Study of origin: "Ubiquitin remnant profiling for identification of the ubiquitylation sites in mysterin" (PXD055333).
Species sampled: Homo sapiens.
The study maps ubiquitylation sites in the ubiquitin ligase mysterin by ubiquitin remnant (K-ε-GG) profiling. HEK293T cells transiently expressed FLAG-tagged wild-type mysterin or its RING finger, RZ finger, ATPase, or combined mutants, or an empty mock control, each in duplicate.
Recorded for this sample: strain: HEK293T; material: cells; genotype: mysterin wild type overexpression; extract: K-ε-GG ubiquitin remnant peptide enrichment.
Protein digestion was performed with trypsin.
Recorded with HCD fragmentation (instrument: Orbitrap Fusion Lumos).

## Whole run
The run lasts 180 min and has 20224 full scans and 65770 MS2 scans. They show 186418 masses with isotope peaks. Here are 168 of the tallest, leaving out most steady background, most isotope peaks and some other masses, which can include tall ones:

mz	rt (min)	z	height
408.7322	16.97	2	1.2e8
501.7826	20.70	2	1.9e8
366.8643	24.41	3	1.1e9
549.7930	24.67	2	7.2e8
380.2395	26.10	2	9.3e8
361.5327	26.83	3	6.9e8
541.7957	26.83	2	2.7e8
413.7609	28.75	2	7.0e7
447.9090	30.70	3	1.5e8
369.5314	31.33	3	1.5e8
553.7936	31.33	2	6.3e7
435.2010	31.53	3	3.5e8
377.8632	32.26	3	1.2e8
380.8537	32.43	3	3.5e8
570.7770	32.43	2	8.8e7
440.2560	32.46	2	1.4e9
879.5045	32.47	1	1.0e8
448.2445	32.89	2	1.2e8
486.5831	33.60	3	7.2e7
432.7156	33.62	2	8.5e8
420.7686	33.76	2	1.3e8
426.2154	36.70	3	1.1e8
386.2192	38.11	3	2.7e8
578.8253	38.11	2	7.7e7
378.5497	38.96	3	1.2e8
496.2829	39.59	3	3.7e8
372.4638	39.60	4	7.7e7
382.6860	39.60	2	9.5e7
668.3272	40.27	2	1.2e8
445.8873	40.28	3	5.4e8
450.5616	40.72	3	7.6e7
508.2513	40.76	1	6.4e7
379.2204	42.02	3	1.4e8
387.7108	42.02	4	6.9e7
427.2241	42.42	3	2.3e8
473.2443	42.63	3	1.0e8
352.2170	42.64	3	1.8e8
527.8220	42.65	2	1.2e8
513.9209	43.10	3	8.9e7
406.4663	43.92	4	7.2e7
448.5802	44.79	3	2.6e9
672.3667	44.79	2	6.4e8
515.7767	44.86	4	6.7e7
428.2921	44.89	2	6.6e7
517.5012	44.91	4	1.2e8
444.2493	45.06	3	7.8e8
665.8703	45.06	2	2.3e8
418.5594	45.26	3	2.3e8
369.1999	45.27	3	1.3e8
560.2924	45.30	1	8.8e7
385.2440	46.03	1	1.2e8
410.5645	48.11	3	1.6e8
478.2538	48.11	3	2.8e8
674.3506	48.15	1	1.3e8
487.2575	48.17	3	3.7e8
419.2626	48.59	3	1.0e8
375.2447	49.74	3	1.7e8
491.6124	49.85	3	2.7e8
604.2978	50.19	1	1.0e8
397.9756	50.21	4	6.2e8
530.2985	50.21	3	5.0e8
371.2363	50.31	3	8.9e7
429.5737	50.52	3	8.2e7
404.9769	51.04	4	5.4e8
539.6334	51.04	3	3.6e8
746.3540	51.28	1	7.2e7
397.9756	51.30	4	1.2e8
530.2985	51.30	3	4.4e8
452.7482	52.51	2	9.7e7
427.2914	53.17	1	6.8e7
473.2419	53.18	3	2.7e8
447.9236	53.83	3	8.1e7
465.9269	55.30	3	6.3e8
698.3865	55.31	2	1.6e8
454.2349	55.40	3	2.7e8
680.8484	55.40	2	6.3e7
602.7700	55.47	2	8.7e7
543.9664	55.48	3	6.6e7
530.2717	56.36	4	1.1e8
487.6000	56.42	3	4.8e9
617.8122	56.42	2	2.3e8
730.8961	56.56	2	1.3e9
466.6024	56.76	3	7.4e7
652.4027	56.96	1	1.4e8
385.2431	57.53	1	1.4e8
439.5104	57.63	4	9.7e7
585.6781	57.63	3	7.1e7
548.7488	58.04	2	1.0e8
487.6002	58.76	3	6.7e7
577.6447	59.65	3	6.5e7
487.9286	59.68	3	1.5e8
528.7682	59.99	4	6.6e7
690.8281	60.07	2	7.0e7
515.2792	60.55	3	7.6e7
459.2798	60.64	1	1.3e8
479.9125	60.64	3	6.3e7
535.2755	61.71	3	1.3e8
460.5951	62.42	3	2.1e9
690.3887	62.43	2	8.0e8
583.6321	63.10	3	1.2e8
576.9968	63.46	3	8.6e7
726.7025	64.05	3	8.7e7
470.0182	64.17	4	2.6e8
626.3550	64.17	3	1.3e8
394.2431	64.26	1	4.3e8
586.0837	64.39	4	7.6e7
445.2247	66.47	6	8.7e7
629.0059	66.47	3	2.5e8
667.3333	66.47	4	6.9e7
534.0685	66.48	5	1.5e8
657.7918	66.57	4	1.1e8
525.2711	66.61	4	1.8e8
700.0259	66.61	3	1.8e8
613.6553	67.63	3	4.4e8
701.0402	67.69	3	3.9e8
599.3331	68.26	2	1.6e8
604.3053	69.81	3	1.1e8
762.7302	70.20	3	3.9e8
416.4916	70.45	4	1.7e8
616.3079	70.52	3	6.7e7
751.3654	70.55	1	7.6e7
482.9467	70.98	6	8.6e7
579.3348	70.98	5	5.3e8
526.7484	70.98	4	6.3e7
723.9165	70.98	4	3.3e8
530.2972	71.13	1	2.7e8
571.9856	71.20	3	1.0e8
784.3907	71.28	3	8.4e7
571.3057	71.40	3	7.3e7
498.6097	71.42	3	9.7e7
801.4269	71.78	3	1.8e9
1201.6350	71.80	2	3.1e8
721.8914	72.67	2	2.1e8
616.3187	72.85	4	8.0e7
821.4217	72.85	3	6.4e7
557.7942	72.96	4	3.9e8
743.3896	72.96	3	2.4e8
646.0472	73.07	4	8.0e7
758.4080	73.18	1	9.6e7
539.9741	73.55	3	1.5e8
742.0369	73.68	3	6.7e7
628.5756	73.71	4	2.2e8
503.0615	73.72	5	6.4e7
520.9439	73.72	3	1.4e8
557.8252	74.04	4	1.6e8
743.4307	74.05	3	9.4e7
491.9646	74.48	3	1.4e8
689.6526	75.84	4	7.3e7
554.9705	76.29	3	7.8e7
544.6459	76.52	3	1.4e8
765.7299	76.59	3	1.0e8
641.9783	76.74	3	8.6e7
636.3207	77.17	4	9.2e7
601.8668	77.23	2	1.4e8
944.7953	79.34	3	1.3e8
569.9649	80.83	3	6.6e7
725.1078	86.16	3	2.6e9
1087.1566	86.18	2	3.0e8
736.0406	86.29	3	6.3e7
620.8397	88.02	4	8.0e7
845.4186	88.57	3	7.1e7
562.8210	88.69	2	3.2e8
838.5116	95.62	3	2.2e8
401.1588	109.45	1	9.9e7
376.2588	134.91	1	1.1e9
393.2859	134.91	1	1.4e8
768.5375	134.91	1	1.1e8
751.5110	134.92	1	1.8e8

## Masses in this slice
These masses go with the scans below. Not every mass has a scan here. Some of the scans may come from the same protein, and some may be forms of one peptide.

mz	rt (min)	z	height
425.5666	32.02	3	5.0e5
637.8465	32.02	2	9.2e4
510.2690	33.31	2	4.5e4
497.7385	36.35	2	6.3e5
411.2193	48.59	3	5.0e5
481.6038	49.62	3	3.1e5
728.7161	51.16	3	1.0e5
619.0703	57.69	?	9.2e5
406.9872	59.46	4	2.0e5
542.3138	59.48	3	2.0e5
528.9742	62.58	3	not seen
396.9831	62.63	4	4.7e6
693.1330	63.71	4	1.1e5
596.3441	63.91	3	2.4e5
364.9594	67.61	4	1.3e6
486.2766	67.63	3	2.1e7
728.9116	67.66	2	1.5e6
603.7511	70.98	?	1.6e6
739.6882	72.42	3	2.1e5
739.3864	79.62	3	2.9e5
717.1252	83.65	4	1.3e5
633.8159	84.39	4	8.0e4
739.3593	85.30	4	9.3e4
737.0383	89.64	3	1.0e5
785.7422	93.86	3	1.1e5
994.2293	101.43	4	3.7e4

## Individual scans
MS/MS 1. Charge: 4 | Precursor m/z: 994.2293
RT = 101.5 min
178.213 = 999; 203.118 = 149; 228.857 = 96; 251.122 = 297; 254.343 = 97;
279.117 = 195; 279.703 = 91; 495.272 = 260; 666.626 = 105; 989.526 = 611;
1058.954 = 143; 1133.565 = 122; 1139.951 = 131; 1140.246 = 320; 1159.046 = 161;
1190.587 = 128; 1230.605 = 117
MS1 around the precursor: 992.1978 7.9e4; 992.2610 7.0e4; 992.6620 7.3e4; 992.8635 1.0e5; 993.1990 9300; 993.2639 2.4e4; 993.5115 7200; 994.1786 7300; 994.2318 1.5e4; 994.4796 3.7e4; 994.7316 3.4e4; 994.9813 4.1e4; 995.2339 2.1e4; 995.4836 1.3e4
Fragment matches: no ion series assigned
Peptide: no peptide assigned

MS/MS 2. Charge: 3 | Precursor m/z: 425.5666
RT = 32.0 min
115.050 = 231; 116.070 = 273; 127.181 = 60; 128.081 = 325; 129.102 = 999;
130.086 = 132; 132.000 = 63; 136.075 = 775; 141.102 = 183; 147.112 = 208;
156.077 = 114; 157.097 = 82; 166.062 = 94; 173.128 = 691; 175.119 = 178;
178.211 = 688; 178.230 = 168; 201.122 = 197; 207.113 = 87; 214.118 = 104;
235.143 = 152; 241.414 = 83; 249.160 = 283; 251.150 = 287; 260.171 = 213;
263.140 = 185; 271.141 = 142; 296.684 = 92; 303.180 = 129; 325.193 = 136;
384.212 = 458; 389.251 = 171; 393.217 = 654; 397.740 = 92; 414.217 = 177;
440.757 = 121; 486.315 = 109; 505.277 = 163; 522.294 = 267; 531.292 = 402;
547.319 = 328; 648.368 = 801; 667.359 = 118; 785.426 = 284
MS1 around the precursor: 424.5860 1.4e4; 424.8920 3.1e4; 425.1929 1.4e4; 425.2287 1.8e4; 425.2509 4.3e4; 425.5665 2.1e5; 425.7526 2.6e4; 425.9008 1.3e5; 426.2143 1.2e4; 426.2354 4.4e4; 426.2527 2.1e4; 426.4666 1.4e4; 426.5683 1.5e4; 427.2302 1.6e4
Fragment matches: [(115.050, "b2"), (129.102, "y1-H2O"), (130.086, "y1-NH3"), (136.075, "immonium Y"), (147.112, "y1"), (157.097, "int. GV"), (214.118, "b3"), (235.143, "int. VY-CO"), (251.150, "int. LH"), (263.140, "int. VY"), (384.212, "y6-H2O++"), (389.251, "y2"), (393.217, "y6++"), (440.757, "y7-H2O++"), (531.292, "y8++"), (547.319, "y4"), (648.368, "y5"), (785.426, "y6")]
Peptide: GGVYLHTSAK(gg)K
Match confidence: 99%

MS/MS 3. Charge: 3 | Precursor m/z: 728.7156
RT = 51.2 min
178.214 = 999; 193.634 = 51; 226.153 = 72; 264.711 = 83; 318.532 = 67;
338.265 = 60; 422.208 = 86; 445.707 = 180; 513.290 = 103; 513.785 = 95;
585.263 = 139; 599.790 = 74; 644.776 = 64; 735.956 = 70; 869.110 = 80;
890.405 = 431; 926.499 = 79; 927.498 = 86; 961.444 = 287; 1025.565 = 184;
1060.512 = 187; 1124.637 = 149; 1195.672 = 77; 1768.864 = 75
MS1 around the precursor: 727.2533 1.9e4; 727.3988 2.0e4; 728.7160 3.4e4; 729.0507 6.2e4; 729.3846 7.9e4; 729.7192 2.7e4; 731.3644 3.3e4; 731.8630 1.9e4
Fragment matches: [(226.153, "b2"), (422.208, "y4"), (445.707, "y8++"), (513.290, "b8++"), (890.405, "y8"), (926.499, "b7"), (927.498, "b7 13C"), (961.444, "y9"), (1025.565, "b8"), (1060.512, "y10"), (1124.637, "b9")]
Peptide: KPK(gg)LSEEVVVAPNQESGMK
Match confidence: 55%
Close rivals: K(gg)PKLSEEVVVAPNQESGMK (35%)
The fragments leave the site open.

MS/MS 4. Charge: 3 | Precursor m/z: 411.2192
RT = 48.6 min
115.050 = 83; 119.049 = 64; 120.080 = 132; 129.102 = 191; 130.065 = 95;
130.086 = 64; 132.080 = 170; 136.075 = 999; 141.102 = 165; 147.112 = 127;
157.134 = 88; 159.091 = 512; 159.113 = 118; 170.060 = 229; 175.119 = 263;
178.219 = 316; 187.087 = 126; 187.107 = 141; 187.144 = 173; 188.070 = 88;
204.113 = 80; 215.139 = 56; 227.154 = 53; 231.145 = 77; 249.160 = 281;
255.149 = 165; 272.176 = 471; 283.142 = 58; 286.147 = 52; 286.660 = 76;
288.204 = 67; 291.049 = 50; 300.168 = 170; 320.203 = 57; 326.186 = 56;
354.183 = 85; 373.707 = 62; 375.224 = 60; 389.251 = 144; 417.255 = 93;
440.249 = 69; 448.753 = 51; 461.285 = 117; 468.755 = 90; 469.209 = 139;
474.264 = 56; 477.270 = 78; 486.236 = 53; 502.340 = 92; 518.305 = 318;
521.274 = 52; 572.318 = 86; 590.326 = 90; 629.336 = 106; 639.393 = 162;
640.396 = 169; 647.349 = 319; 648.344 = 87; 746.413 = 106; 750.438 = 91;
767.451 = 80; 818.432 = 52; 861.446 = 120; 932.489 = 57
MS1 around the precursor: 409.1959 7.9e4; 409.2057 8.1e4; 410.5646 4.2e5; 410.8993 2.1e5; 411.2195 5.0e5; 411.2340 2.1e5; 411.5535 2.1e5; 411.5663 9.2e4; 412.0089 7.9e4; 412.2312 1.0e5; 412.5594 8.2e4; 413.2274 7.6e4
Fragment matches: [(159.091, "immonium W"), (175.119, "y1"), (272.176, "a2"), (300.168, "b2"), (373.707, "y5++"), (417.255, "y2"), (486.236, "b4"), (518.305, "y3"), (629.336, "y4-H2O"), (647.349, "y4"), (746.413, "y5"), (861.446, "y6"), (932.489, "y7")]
Peptide: WIADVETK(gg)R
Match confidence: 99%

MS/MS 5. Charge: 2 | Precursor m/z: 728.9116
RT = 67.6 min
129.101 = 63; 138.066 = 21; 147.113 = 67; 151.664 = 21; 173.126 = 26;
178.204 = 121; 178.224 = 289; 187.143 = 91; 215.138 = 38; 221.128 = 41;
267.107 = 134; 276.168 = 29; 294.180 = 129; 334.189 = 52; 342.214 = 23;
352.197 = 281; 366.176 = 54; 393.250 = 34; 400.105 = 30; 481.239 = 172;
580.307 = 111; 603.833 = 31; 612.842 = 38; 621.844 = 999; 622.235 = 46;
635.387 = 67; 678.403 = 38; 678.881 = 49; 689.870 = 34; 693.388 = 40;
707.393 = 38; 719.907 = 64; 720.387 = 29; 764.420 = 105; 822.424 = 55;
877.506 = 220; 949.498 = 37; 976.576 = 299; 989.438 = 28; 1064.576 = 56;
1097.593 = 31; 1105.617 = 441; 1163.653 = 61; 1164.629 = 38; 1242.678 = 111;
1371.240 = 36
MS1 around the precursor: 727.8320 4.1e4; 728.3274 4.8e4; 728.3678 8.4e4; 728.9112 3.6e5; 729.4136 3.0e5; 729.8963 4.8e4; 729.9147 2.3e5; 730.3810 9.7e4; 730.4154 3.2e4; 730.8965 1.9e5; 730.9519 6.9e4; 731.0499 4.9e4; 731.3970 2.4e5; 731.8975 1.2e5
Fragment matches: [(129.101, "y1-H2O"), (147.113, "y1"), (187.143, "a2"), (215.138, "b2"), (267.107, "int. HE"), (276.168, "y2-H2O"), (294.180, "y2"), (334.189, "b3-H2O"), (342.214, "int. K(gg)V"), (352.197, "b3"), (366.176, "int. HEV"), (393.250, "y3"), (481.239, "b4"), (580.307, "b5"), (612.842, "y9-H2O++"), (621.844, "y9++"), (635.387, "y4"), (693.388, "b6"), (719.907, "precursor-H2O++"), (720.387, "precursor-NH3++"), (764.420, "y5"), (822.424, "b7"), (877.506, "y6"), (976.576, "y7"), (1064.576, "b8"), (1105.617, "y8"), (1163.653, "b9"), (1242.678, "y9")]
Peptide: TLHEVLEK(gg)VFK
Match confidence: 99%

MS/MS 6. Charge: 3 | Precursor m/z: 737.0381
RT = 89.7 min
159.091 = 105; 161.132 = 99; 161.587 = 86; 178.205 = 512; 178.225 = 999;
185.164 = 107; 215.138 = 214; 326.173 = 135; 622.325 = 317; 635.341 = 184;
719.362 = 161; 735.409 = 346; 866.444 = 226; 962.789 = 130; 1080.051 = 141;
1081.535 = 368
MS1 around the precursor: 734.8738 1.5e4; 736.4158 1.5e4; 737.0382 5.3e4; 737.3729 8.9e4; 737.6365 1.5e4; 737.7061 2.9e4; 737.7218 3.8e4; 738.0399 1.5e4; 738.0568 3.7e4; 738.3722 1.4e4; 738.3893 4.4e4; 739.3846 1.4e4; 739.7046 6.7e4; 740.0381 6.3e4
Fragment matches: [(159.091, "immonium W"), (215.138, "a2"), (326.173, "b3-H2O"), (622.325, "y5"), (735.409, "y6"), (866.444, "y7"), (1081.535, "y9")]
Peptide: ELTQK(gg)DWITNMITTC(cam)LK
Match confidence: 90%

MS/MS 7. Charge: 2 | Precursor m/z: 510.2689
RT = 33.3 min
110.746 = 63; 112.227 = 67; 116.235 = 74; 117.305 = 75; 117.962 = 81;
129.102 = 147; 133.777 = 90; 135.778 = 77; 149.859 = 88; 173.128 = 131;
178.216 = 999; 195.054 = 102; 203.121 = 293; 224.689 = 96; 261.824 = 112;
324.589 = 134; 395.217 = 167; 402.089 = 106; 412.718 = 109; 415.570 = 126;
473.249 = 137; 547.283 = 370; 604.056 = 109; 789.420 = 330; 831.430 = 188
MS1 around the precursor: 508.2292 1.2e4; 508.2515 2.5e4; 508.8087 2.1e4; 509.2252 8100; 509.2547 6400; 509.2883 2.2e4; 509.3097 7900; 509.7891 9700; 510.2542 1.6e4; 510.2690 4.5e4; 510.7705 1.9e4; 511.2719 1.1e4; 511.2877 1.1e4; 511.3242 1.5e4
Fragment matches: [(203.121, "a2"), (395.217, "y6++"), (473.249, "b3"), (547.283, "y5"), (789.420, "y6")]
Peptide: MVK(gg)GSIDR
Match confidence: 25%
Close rivals: something else (75%)

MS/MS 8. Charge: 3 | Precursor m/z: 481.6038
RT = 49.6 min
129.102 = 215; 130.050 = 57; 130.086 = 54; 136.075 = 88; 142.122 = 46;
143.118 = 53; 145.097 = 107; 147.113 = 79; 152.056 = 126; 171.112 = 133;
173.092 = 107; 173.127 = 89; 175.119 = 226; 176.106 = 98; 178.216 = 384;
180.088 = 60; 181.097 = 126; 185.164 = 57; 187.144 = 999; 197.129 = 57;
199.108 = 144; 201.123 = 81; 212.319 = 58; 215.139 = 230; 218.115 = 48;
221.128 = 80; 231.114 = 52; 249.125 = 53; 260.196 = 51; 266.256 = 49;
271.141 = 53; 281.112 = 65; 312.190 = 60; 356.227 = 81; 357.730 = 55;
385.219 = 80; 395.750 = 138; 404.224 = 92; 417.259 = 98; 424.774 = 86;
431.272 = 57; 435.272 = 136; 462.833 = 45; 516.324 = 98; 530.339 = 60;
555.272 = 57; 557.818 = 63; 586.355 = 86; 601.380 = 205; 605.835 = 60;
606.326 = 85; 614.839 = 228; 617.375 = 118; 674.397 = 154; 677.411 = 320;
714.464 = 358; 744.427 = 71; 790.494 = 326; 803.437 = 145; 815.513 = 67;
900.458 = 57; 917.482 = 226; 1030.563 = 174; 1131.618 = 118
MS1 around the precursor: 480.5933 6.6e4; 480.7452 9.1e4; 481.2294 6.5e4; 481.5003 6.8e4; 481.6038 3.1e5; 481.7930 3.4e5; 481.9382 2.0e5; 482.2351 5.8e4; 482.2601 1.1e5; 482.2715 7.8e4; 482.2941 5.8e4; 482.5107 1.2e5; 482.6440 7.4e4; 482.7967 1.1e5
Fragment matches: [(175.119, "y1"), (187.144, "a2"), (197.129, "b2-H2O"), (215.139, "b2"), (312.190, "b3"), (417.259, "y2"), (516.324, "y3"), (605.835, "y10-H2O++"), (606.326, "y10-NH3++"), (614.839, "y10++"), (617.375, "y4"), (674.397, "y5"), (803.437, "y6"), (900.458, "y7-NH3"), (917.482, "y7"), (1030.563, "y8"), (1131.618, "y9")]
Peptide: TIPTLNEGTVK(gg)R
Match confidence: 99%

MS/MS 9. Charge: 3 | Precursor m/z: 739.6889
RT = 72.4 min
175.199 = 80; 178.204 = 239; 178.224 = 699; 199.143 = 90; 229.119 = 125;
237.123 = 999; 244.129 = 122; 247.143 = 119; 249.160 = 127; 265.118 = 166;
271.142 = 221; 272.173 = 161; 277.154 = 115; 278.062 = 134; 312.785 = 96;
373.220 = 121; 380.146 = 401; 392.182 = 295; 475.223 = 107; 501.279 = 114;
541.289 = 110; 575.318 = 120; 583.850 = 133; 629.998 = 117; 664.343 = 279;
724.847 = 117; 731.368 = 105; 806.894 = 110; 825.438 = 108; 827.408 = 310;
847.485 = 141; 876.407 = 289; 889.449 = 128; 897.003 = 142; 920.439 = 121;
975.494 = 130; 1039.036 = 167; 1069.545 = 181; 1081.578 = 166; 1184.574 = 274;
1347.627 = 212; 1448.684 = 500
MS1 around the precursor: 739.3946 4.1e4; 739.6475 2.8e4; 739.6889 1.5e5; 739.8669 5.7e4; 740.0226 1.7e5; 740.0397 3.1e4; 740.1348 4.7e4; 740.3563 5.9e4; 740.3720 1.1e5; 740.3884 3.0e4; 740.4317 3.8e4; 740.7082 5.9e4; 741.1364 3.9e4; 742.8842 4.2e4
Fragment matches: [(229.119, "int. DL"), (237.123, "a2"), (249.160, "int. LY-CO"), (265.118, "b2"), (272.173, "y2"), (277.154, "int. LY"), (373.220, "y3"), (380.146, "b3"), (392.182, "int. YDL"), (475.223, "b4-H2O"), (501.279, "y4"), (664.343, "y5"), (724.847, "y10++"), (827.408, "y6"), (1069.545, "y7"), (1184.574, "y8"), (1347.627, "y9"), (1448.684, "y10")]
Peptide: TYDLYITYDK(gg)YYQTPR
Match confidence: 99%

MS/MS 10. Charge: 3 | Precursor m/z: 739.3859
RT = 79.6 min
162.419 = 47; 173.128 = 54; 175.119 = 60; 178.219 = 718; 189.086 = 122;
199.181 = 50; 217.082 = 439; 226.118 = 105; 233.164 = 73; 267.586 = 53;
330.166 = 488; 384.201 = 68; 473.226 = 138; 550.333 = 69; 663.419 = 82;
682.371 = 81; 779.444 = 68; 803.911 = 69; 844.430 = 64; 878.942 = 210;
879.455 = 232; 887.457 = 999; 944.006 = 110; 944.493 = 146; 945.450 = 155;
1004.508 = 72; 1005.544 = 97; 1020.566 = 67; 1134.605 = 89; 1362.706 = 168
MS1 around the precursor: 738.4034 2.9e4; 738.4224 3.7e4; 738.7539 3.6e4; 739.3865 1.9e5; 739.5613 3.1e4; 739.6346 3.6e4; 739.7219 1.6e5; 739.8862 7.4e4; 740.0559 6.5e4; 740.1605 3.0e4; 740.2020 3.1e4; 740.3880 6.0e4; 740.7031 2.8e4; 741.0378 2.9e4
Fragment matches: [(175.119, "y1"), (189.086, "a2"), (217.082, "b2"), (226.118, "int. PAG"), (330.166, "b3"), (550.333, "y4"), (663.419, "y5"), (878.942, "y14-NH3++"), (887.457, "y14++"), (944.006, "y15++"), (1020.566, "y7"), (1134.605, "y8"), (1362.706, "y10")]
Peptide: SELLPAGWNNNK(gg)DLYVLR
Match confidence: 99%

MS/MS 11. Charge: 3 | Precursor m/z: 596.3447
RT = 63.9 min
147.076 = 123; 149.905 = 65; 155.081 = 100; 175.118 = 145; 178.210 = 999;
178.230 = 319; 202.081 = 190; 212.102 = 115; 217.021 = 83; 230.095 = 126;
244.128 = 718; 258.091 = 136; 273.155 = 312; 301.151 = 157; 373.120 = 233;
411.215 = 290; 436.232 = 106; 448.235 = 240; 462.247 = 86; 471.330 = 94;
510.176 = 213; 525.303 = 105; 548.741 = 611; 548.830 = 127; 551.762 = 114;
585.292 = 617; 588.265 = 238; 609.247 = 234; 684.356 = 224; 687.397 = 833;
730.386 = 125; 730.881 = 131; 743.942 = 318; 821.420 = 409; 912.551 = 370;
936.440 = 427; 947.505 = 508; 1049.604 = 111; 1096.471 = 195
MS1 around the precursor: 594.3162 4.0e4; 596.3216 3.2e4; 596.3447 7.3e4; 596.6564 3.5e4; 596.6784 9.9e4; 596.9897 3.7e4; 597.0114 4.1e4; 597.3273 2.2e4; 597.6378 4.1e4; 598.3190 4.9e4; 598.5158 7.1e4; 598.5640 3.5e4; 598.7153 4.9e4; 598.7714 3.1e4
Fragment matches: no ion series assigned
Peptide: no reliable match

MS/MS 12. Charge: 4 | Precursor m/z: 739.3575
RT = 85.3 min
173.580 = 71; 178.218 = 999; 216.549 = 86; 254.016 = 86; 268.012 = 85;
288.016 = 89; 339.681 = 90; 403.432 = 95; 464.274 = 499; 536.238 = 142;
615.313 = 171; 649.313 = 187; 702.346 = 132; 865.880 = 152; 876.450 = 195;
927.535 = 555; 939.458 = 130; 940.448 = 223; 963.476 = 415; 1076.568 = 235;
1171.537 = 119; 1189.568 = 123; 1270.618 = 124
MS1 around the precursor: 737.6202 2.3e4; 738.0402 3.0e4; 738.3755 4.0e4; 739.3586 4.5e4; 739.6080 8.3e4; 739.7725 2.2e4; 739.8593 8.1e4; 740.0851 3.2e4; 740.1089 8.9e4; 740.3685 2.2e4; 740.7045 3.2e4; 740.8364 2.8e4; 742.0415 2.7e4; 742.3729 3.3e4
Fragment matches: [(536.238, "y4"), (615.313, "b6"), (649.313, "y5"), (702.346, "b7"), (876.450, "y7"), (963.476, "y8"), (1076.568, "y9")]
Peptide: KGENSVSVDGK(gg)C(cam)SDSTLLSNLLEEMK
Match confidence: 90%

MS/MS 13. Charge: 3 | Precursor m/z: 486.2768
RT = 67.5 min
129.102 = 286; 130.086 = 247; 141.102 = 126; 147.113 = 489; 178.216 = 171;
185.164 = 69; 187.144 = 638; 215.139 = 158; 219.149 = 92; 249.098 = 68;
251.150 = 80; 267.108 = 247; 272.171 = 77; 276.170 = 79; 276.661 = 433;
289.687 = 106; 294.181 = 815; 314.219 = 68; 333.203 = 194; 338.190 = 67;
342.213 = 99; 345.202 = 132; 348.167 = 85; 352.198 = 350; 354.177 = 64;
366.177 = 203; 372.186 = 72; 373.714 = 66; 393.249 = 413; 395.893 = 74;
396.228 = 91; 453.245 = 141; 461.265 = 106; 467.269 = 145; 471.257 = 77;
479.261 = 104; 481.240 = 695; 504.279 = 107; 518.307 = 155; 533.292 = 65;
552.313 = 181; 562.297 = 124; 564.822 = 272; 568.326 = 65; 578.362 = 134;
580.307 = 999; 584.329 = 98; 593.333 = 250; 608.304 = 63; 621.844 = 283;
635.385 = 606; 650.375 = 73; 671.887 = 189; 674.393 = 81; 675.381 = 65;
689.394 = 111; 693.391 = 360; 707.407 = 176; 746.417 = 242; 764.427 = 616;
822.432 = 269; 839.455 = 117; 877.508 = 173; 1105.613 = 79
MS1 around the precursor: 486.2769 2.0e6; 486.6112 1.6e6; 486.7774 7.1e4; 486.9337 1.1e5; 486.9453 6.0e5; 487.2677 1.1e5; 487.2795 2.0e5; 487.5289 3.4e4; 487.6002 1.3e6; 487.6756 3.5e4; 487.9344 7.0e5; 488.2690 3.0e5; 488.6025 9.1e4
Same neutral mass as scan 5, in a different charge state and at about the same time. Recurring here: that scan's y1, y2, y3, y4, y5, y6, y8 and y9++.
Fragment matches: [(129.102, "y1-H2O"), (130.086, "y1-NH3"), (147.113, "y1"), (187.144, "a2"), (215.139, "b2"), (249.098, "int. HE-H2O"), (251.150, "int. LH"), (267.108, "int. HE"), (276.170, "y2-H2O"), (294.181, "y2"), (314.219, "int. K(gg)V-CO"), (342.213, "int. K(gg)V"), (348.167, "int. HEV-H2O"), (352.198, "b3"), (354.177, "int. EK(gg)-H2O"), (366.177, "int. HEV"), (372.186, "int. EK(gg)"), (373.714, "y5-H2O++"), (393.249, "y3"), (453.245, "a4"), (471.257, "int. EK(gg)V"), (479.261, "int. LHEV"), (481.240, "b4"), (552.313, "a5"), (562.297, "b5-H2O"), (580.307, "b5"), (621.844, "y9++"), (635.385, "y4"), (675.381, "b6-H2O"), (693.391, "b6"), (746.417, "y5-H2O"), (764.427, "y5"), (822.432, "b7"), (877.508, "y6"), (1105.613, "y8")]
Peptide: TLHEVLEK(gg)VFK
Match confidence: 99%

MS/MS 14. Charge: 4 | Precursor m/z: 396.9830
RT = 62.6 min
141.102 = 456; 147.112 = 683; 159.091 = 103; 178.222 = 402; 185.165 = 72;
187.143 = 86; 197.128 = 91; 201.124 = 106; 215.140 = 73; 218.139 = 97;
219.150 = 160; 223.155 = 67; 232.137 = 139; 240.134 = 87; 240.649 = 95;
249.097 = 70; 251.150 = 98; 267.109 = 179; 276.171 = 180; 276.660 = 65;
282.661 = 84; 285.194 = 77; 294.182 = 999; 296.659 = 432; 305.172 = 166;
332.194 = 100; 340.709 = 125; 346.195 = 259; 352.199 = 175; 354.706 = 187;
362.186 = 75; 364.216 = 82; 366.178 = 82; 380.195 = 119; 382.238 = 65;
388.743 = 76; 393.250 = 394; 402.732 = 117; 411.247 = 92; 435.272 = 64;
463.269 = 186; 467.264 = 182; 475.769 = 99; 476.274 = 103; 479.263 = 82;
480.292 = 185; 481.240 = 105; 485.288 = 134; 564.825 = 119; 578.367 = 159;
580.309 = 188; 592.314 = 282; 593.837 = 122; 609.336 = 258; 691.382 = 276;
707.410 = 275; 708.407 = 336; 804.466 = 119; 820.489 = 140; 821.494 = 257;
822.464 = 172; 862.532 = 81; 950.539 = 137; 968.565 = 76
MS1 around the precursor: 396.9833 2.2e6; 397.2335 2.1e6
Compared with scan 5, this peptide measures about 128.09 Da heavier. Shared peaks include that scan's y1, y2 and y3. Moved by the same mass: that scan's b3 to 480.292 (b4 here), b4 to 609.336 (b5 here), b5 to 708.407 (b6 here), b6 to 821.494 (b7 here), b7 to 950.539 (b8 here).
Fragment matches: [(147.112, "y1"), (187.143, "int. TL-CO"), (197.128, "y3++"), (215.140, "int. TL"), (223.155, "int. LH-CO"), (232.137, "b4-NH3++"), (240.649, "b4++"), (249.097, "int. HE-H2O"), (251.150, "int. LH"), (267.109, "int. HE"), (276.171, "y2-H2O"), (294.182, "y2"), (296.659, "b5-NH3++"), (305.172, "b5++"), (346.195, "b6-NH3++"), (352.199, "int. TLH"), (354.706, "b6++"), (366.178, "int. HEV"), (380.195, "int. LHE"), (393.250, "y3"), (402.732, "b7-NH3++"), (411.247, "b7++"), (463.269, "b4-NH3"), (467.264, "b8-NH3++"), (475.769, "b8++"), (476.274, "b8++ 13C"), (479.263, "int. LHEV"), (480.292, "b4"), (481.240, "int. TLHE"), (592.314, "b5-NH3"), (609.336, "b5"), (691.382, "b6-NH3"), (708.407, "b6"), (804.466, "b7-NH3"), (821.494, "b7"), (950.539, "b8")]
Peptide: KTLHEVLEK(gg)VFK
Match confidence: 99%

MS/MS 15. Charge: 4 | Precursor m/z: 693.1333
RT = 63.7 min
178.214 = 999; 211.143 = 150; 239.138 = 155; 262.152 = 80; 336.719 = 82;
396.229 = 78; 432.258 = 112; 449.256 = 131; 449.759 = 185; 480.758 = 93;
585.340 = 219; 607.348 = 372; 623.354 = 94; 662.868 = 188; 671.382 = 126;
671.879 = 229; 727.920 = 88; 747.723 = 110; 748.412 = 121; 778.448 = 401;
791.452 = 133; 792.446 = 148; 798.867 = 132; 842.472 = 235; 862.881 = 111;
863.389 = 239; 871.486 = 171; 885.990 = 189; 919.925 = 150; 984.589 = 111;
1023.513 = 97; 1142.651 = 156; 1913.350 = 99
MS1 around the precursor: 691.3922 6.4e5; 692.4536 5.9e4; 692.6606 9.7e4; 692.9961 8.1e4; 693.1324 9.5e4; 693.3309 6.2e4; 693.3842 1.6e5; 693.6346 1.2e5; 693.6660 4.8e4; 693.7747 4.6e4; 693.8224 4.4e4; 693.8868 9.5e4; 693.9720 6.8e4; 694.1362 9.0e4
Fragment matches: [(449.759, "b8++"), (585.340, "y6"), (607.348, "y13++"), (662.868, "y14-NH3++"), (671.382, "y14++"), (727.920, "y15++"), (778.448, "y16++"), (842.472, "y18++"), (871.486, "y9"), (885.990, "y19++"), (984.589, "y10"), (1142.651, "y12")]
Peptide: GTIK(gg)VIDGTSGATLQASALSAKPGGQVK
Match confidence: 90%

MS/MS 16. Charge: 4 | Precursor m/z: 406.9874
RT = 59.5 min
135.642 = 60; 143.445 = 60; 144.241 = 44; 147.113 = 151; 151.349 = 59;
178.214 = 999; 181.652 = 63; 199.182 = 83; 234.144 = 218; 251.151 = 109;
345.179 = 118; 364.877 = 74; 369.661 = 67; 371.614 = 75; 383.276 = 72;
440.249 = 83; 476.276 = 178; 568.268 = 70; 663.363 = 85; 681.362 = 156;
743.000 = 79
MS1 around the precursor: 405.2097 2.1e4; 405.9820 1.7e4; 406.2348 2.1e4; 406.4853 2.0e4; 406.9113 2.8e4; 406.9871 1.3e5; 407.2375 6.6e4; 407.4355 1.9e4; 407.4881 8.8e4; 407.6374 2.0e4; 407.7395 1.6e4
Fragment matches: [(147.113, "y1"), (199.182, "a2"), (234.144, "y2"), (345.179, "y3-H2O"), (476.276, "y4"), (681.362, "b6")]
Peptide: LLHTDTLLK(gg)IESK
Match confidence: 90%

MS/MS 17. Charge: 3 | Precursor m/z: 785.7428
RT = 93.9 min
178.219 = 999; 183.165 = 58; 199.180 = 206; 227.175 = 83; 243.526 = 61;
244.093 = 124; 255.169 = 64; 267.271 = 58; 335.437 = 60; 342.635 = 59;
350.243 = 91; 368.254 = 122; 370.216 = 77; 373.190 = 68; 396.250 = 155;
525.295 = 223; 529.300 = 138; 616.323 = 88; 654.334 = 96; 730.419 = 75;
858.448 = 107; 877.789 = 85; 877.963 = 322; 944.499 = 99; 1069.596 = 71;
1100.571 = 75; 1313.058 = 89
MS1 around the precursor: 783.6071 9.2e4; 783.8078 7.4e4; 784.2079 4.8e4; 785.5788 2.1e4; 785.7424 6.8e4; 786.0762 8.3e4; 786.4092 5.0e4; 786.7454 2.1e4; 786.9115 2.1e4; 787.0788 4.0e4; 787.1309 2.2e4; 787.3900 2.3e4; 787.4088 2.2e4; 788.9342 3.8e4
Fragment matches: [(199.180, "a2"), (227.175, "b2"), (529.300, "y5"), (616.323, "y6"), (858.448, "y8"), (877.963, "y15++")]
Peptide: LLDQMPSLEDLK(gg)ELSPDLGK
Match confidence: 90%

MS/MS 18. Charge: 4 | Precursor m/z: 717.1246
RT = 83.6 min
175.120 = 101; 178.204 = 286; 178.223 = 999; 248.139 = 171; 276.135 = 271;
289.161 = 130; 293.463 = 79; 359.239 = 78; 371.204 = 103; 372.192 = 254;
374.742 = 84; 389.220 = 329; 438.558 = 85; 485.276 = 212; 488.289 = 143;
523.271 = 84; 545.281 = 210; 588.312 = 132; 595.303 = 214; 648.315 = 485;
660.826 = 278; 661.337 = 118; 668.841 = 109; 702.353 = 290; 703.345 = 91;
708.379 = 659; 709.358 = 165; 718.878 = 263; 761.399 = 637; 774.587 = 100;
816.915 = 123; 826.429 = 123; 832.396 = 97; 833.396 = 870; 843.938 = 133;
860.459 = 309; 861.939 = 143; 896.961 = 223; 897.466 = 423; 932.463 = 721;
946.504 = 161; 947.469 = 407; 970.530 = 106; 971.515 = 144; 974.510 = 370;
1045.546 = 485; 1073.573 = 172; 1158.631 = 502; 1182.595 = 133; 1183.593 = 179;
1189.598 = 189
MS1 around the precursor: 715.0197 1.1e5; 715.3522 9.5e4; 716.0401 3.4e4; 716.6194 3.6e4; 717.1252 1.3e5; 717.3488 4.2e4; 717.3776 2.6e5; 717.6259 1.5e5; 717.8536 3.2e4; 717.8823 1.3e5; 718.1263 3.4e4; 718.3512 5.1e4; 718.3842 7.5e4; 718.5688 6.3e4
Fragment matches: [(175.120, "y1"), (359.239, "y3"), (372.192, "y6-H2O++"), (485.276, "b3"), (488.289, "y4"), (648.315, "y5"), (668.841, "b11++"), (702.353, "b19+++"), (709.358, "b12-H2O++"), (761.399, "y6"), (816.915, "b14-H2O++"), (860.459, "y7"), (896.961, "b16++"), (897.466, "b16++ 13C"), (946.504, "b17++"), (970.530, "b7"), (974.510, "y8"), (1073.573, "y9"), (1182.595, "b9"), (1183.593, "b9 13C"), (1189.598, "b21++")]
Peptide: LK(gg)EKLEDPDPGVQSAAVNVIC(cam)ELAR
Match confidence: 65%
Close rivals: LKEK(gg)LEDPDPGVQSAAVNVIC(cam)ELAR (35%)
The fragments leave the site open.

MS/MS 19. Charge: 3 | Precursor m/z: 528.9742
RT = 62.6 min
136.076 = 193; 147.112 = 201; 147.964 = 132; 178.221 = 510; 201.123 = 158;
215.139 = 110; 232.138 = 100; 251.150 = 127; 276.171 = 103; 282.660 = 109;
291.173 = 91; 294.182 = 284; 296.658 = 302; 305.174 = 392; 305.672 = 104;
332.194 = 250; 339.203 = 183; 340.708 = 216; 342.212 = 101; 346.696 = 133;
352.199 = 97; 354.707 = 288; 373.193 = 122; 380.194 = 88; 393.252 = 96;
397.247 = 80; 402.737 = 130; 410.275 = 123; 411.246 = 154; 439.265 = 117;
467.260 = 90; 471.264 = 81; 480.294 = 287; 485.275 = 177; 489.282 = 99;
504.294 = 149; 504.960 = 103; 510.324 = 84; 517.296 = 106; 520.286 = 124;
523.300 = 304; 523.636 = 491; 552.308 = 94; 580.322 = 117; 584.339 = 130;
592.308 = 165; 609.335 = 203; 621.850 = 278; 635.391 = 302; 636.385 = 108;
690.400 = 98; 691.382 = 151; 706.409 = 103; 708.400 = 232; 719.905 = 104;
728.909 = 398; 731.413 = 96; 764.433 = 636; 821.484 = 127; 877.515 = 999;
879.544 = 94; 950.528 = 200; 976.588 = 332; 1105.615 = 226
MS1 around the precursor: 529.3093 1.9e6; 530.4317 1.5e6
Same neutral mass as scan 14, at another charge and at about the same time. Recurring here: scan 14's b6, b6++, b7, b7++, b8, y1, y2 and y3.
Fragment matches: [(147.112, "y1"), (215.139, "int. TL"), (232.138, "b4-NH3++"), (251.150, "int. LH"), (276.171, "y2-H2O"), (294.182, "y2"), (296.658, "b5-NH3++"), (305.174, "b5++"), (342.212, "int. K(gg)V"), (352.199, "int. TLH"), (354.707, "b6++"), (380.194, "int. LHE"), (393.252, "y3"), (402.737, "b7-NH3++"), (411.246, "b7++"), (439.265, "y6++"), (467.260, "b8-NH3++"), (480.294, "b4"), (485.275, "int. LEK(gg)"), (489.282, "int. K(gg)VF"), (523.300, "precursor-NH3+++"), (523.636, "precursor-NH3+++ 13C"), (584.339, "int. VLEK(gg)"), (592.308, "b5-NH3"), (609.335, "b5"), (621.850, "y9++"), (635.391, "y4"), (690.400, "b6-H2O"), (691.382, "b6-NH3"), (708.400, "b6"), (719.905, "b11++"), (728.909, "y11++"), (764.433, "y5"), (821.484, "b7"), (877.515, "y6"), (950.528, "b8"), (976.588, "y7"), (1105.615, "y8")]
Peptide: KTLHEVLEK(gg)VFK
Match confidence: 99%

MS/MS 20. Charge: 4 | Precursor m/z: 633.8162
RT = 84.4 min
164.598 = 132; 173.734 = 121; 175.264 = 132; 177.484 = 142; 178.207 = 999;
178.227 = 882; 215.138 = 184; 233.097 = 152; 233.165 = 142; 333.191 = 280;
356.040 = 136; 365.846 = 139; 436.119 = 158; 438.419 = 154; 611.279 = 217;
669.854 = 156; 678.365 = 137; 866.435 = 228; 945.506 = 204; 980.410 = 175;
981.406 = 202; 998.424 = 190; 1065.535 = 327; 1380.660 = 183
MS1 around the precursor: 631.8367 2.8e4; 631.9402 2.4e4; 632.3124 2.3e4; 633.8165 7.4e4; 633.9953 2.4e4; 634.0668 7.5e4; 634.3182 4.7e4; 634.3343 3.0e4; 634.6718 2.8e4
Fragment matches: [(233.165, "a2"), (333.191, "y2"), (611.279, "y4"), (866.435, "b7"), (980.410, "y8-H2O"), (981.406, "y8-NH3"), (998.424, "y8")]
Peptide: LFHPEELK(gg)DVIVGNTDYDWK
Match confidence: 60%
Close rivals: something else (40%)

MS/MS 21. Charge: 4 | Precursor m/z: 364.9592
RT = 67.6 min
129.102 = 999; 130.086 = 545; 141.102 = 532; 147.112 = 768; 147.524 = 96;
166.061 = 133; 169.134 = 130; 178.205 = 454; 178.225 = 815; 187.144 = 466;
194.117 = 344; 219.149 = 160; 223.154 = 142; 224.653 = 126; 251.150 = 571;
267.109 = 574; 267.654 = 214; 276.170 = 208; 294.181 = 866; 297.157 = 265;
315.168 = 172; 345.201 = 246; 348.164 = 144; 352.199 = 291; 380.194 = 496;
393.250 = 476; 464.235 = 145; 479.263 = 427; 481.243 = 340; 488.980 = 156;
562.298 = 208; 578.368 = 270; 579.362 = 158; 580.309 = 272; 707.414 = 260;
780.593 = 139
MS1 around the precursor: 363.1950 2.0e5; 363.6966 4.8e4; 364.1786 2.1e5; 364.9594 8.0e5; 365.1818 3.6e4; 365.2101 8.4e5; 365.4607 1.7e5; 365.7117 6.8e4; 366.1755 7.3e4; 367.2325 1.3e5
Same neutral mass as scan 13, at another charge and at about the same time. Recurring here: that scan's b3, b4, b5, y1, y2 and y3.
Fragment matches: [(129.102, "y1-H2O"), (130.086, "y1-NH3"), (147.112, "y1"), (187.144, "a2"), (276.170, "y2-H2O"), (294.181, "y2"), (352.199, "b3"), (380.194, "int. LHE"), (393.250, "y3"), (479.263, "int. LHEV"), (481.243, "b4"), (562.298, "b5-H2O"), (580.309, "b5")]
Peptide: TLHEVLEK(gg)VFK
Match confidence: 99%

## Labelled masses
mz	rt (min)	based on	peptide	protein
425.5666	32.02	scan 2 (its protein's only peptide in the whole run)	GGVYLHTSAK(gg)K	TBC1D17 (rests on one peptide)
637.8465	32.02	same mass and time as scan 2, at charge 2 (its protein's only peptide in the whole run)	GGVYLHTSAK(gg)K	TBC1D17 (rests on one peptide)
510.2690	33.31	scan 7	MVK(gg)GSIDR (only a guess)	AP3D1, if the peptide is right
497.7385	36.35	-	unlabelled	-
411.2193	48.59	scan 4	WIADVETK(gg)R	HERC5
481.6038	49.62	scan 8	TIPTLNEGTVK(gg)R	HERC5
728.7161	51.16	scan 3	KPK(gg)LSEEVVVAPNQESGMK (site uncertain)	ZC3H14
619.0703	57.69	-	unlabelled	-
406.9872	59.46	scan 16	LLHTDTLLK(gg)IESK	HERC5
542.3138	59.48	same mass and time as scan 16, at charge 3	LLHTDTLLK(gg)IESK	HERC5
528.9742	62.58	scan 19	KTLHEVLEK(gg)VFK	MTURN
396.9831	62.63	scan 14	KTLHEVLEK(gg)VFK	MTURN
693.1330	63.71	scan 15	GTIK(gg)VIDGTSGATLQASALSAKPGGQVK	BIRC6
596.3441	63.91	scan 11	unlabelled	-
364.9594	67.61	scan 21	TLHEVLEK(gg)VFK	MTURN
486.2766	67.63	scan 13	TLHEVLEK(gg)VFK	MTURN
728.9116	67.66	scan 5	TLHEVLEK(gg)VFK	MTURN
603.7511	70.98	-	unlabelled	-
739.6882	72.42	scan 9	TYDLYITYDK(gg)YYQTPR	ATG3
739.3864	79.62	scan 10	SELLPAGWNNNK(gg)DLYVLR	PSMF1
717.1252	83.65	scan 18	LK(gg)EKLEDPDPGVQSAAVNVIC(cam)ELAR (site uncertain)	AP3D1
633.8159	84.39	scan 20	LFHPEELK(gg)DVIVGNTDYDWK (uncertain)	HERC5, if the peptide is right
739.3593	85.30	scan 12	KGENSVSVDGK(gg)C(cam)SDSTLLSNLLEEMK	AP3D1
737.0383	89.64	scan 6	ELTQK(gg)DWITNMITTC(cam)LK	HERC5
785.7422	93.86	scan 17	LLDQMPSLEDLK(gg)ELSPDLGK	HERC5
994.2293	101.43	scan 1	unlabelled	-

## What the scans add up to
- Scans 4, 6, 8, 16 and 17: 5 peptides of E3 ISG15--protein ligase HERC5 (HERC5, Q9UII4). These scans cover residues 387-407, 454-470, 644-656 and 796-815 of its 1024 residues. Scan 20 may belong here too.
- Scans 5, 13, 14, 19 and 21: 2 peptides of Maturin (MTURN, Q8N3F0). These scans cover residues 80-91 of its 131 residues.
- Scans 12 and 18: 2 peptides of AP-3 complex subunit delta-1 (AP3D1, O14617). These scans cover residues 188-212 and 1122-1147 of its 1153 residues. Scan 7 may belong here too.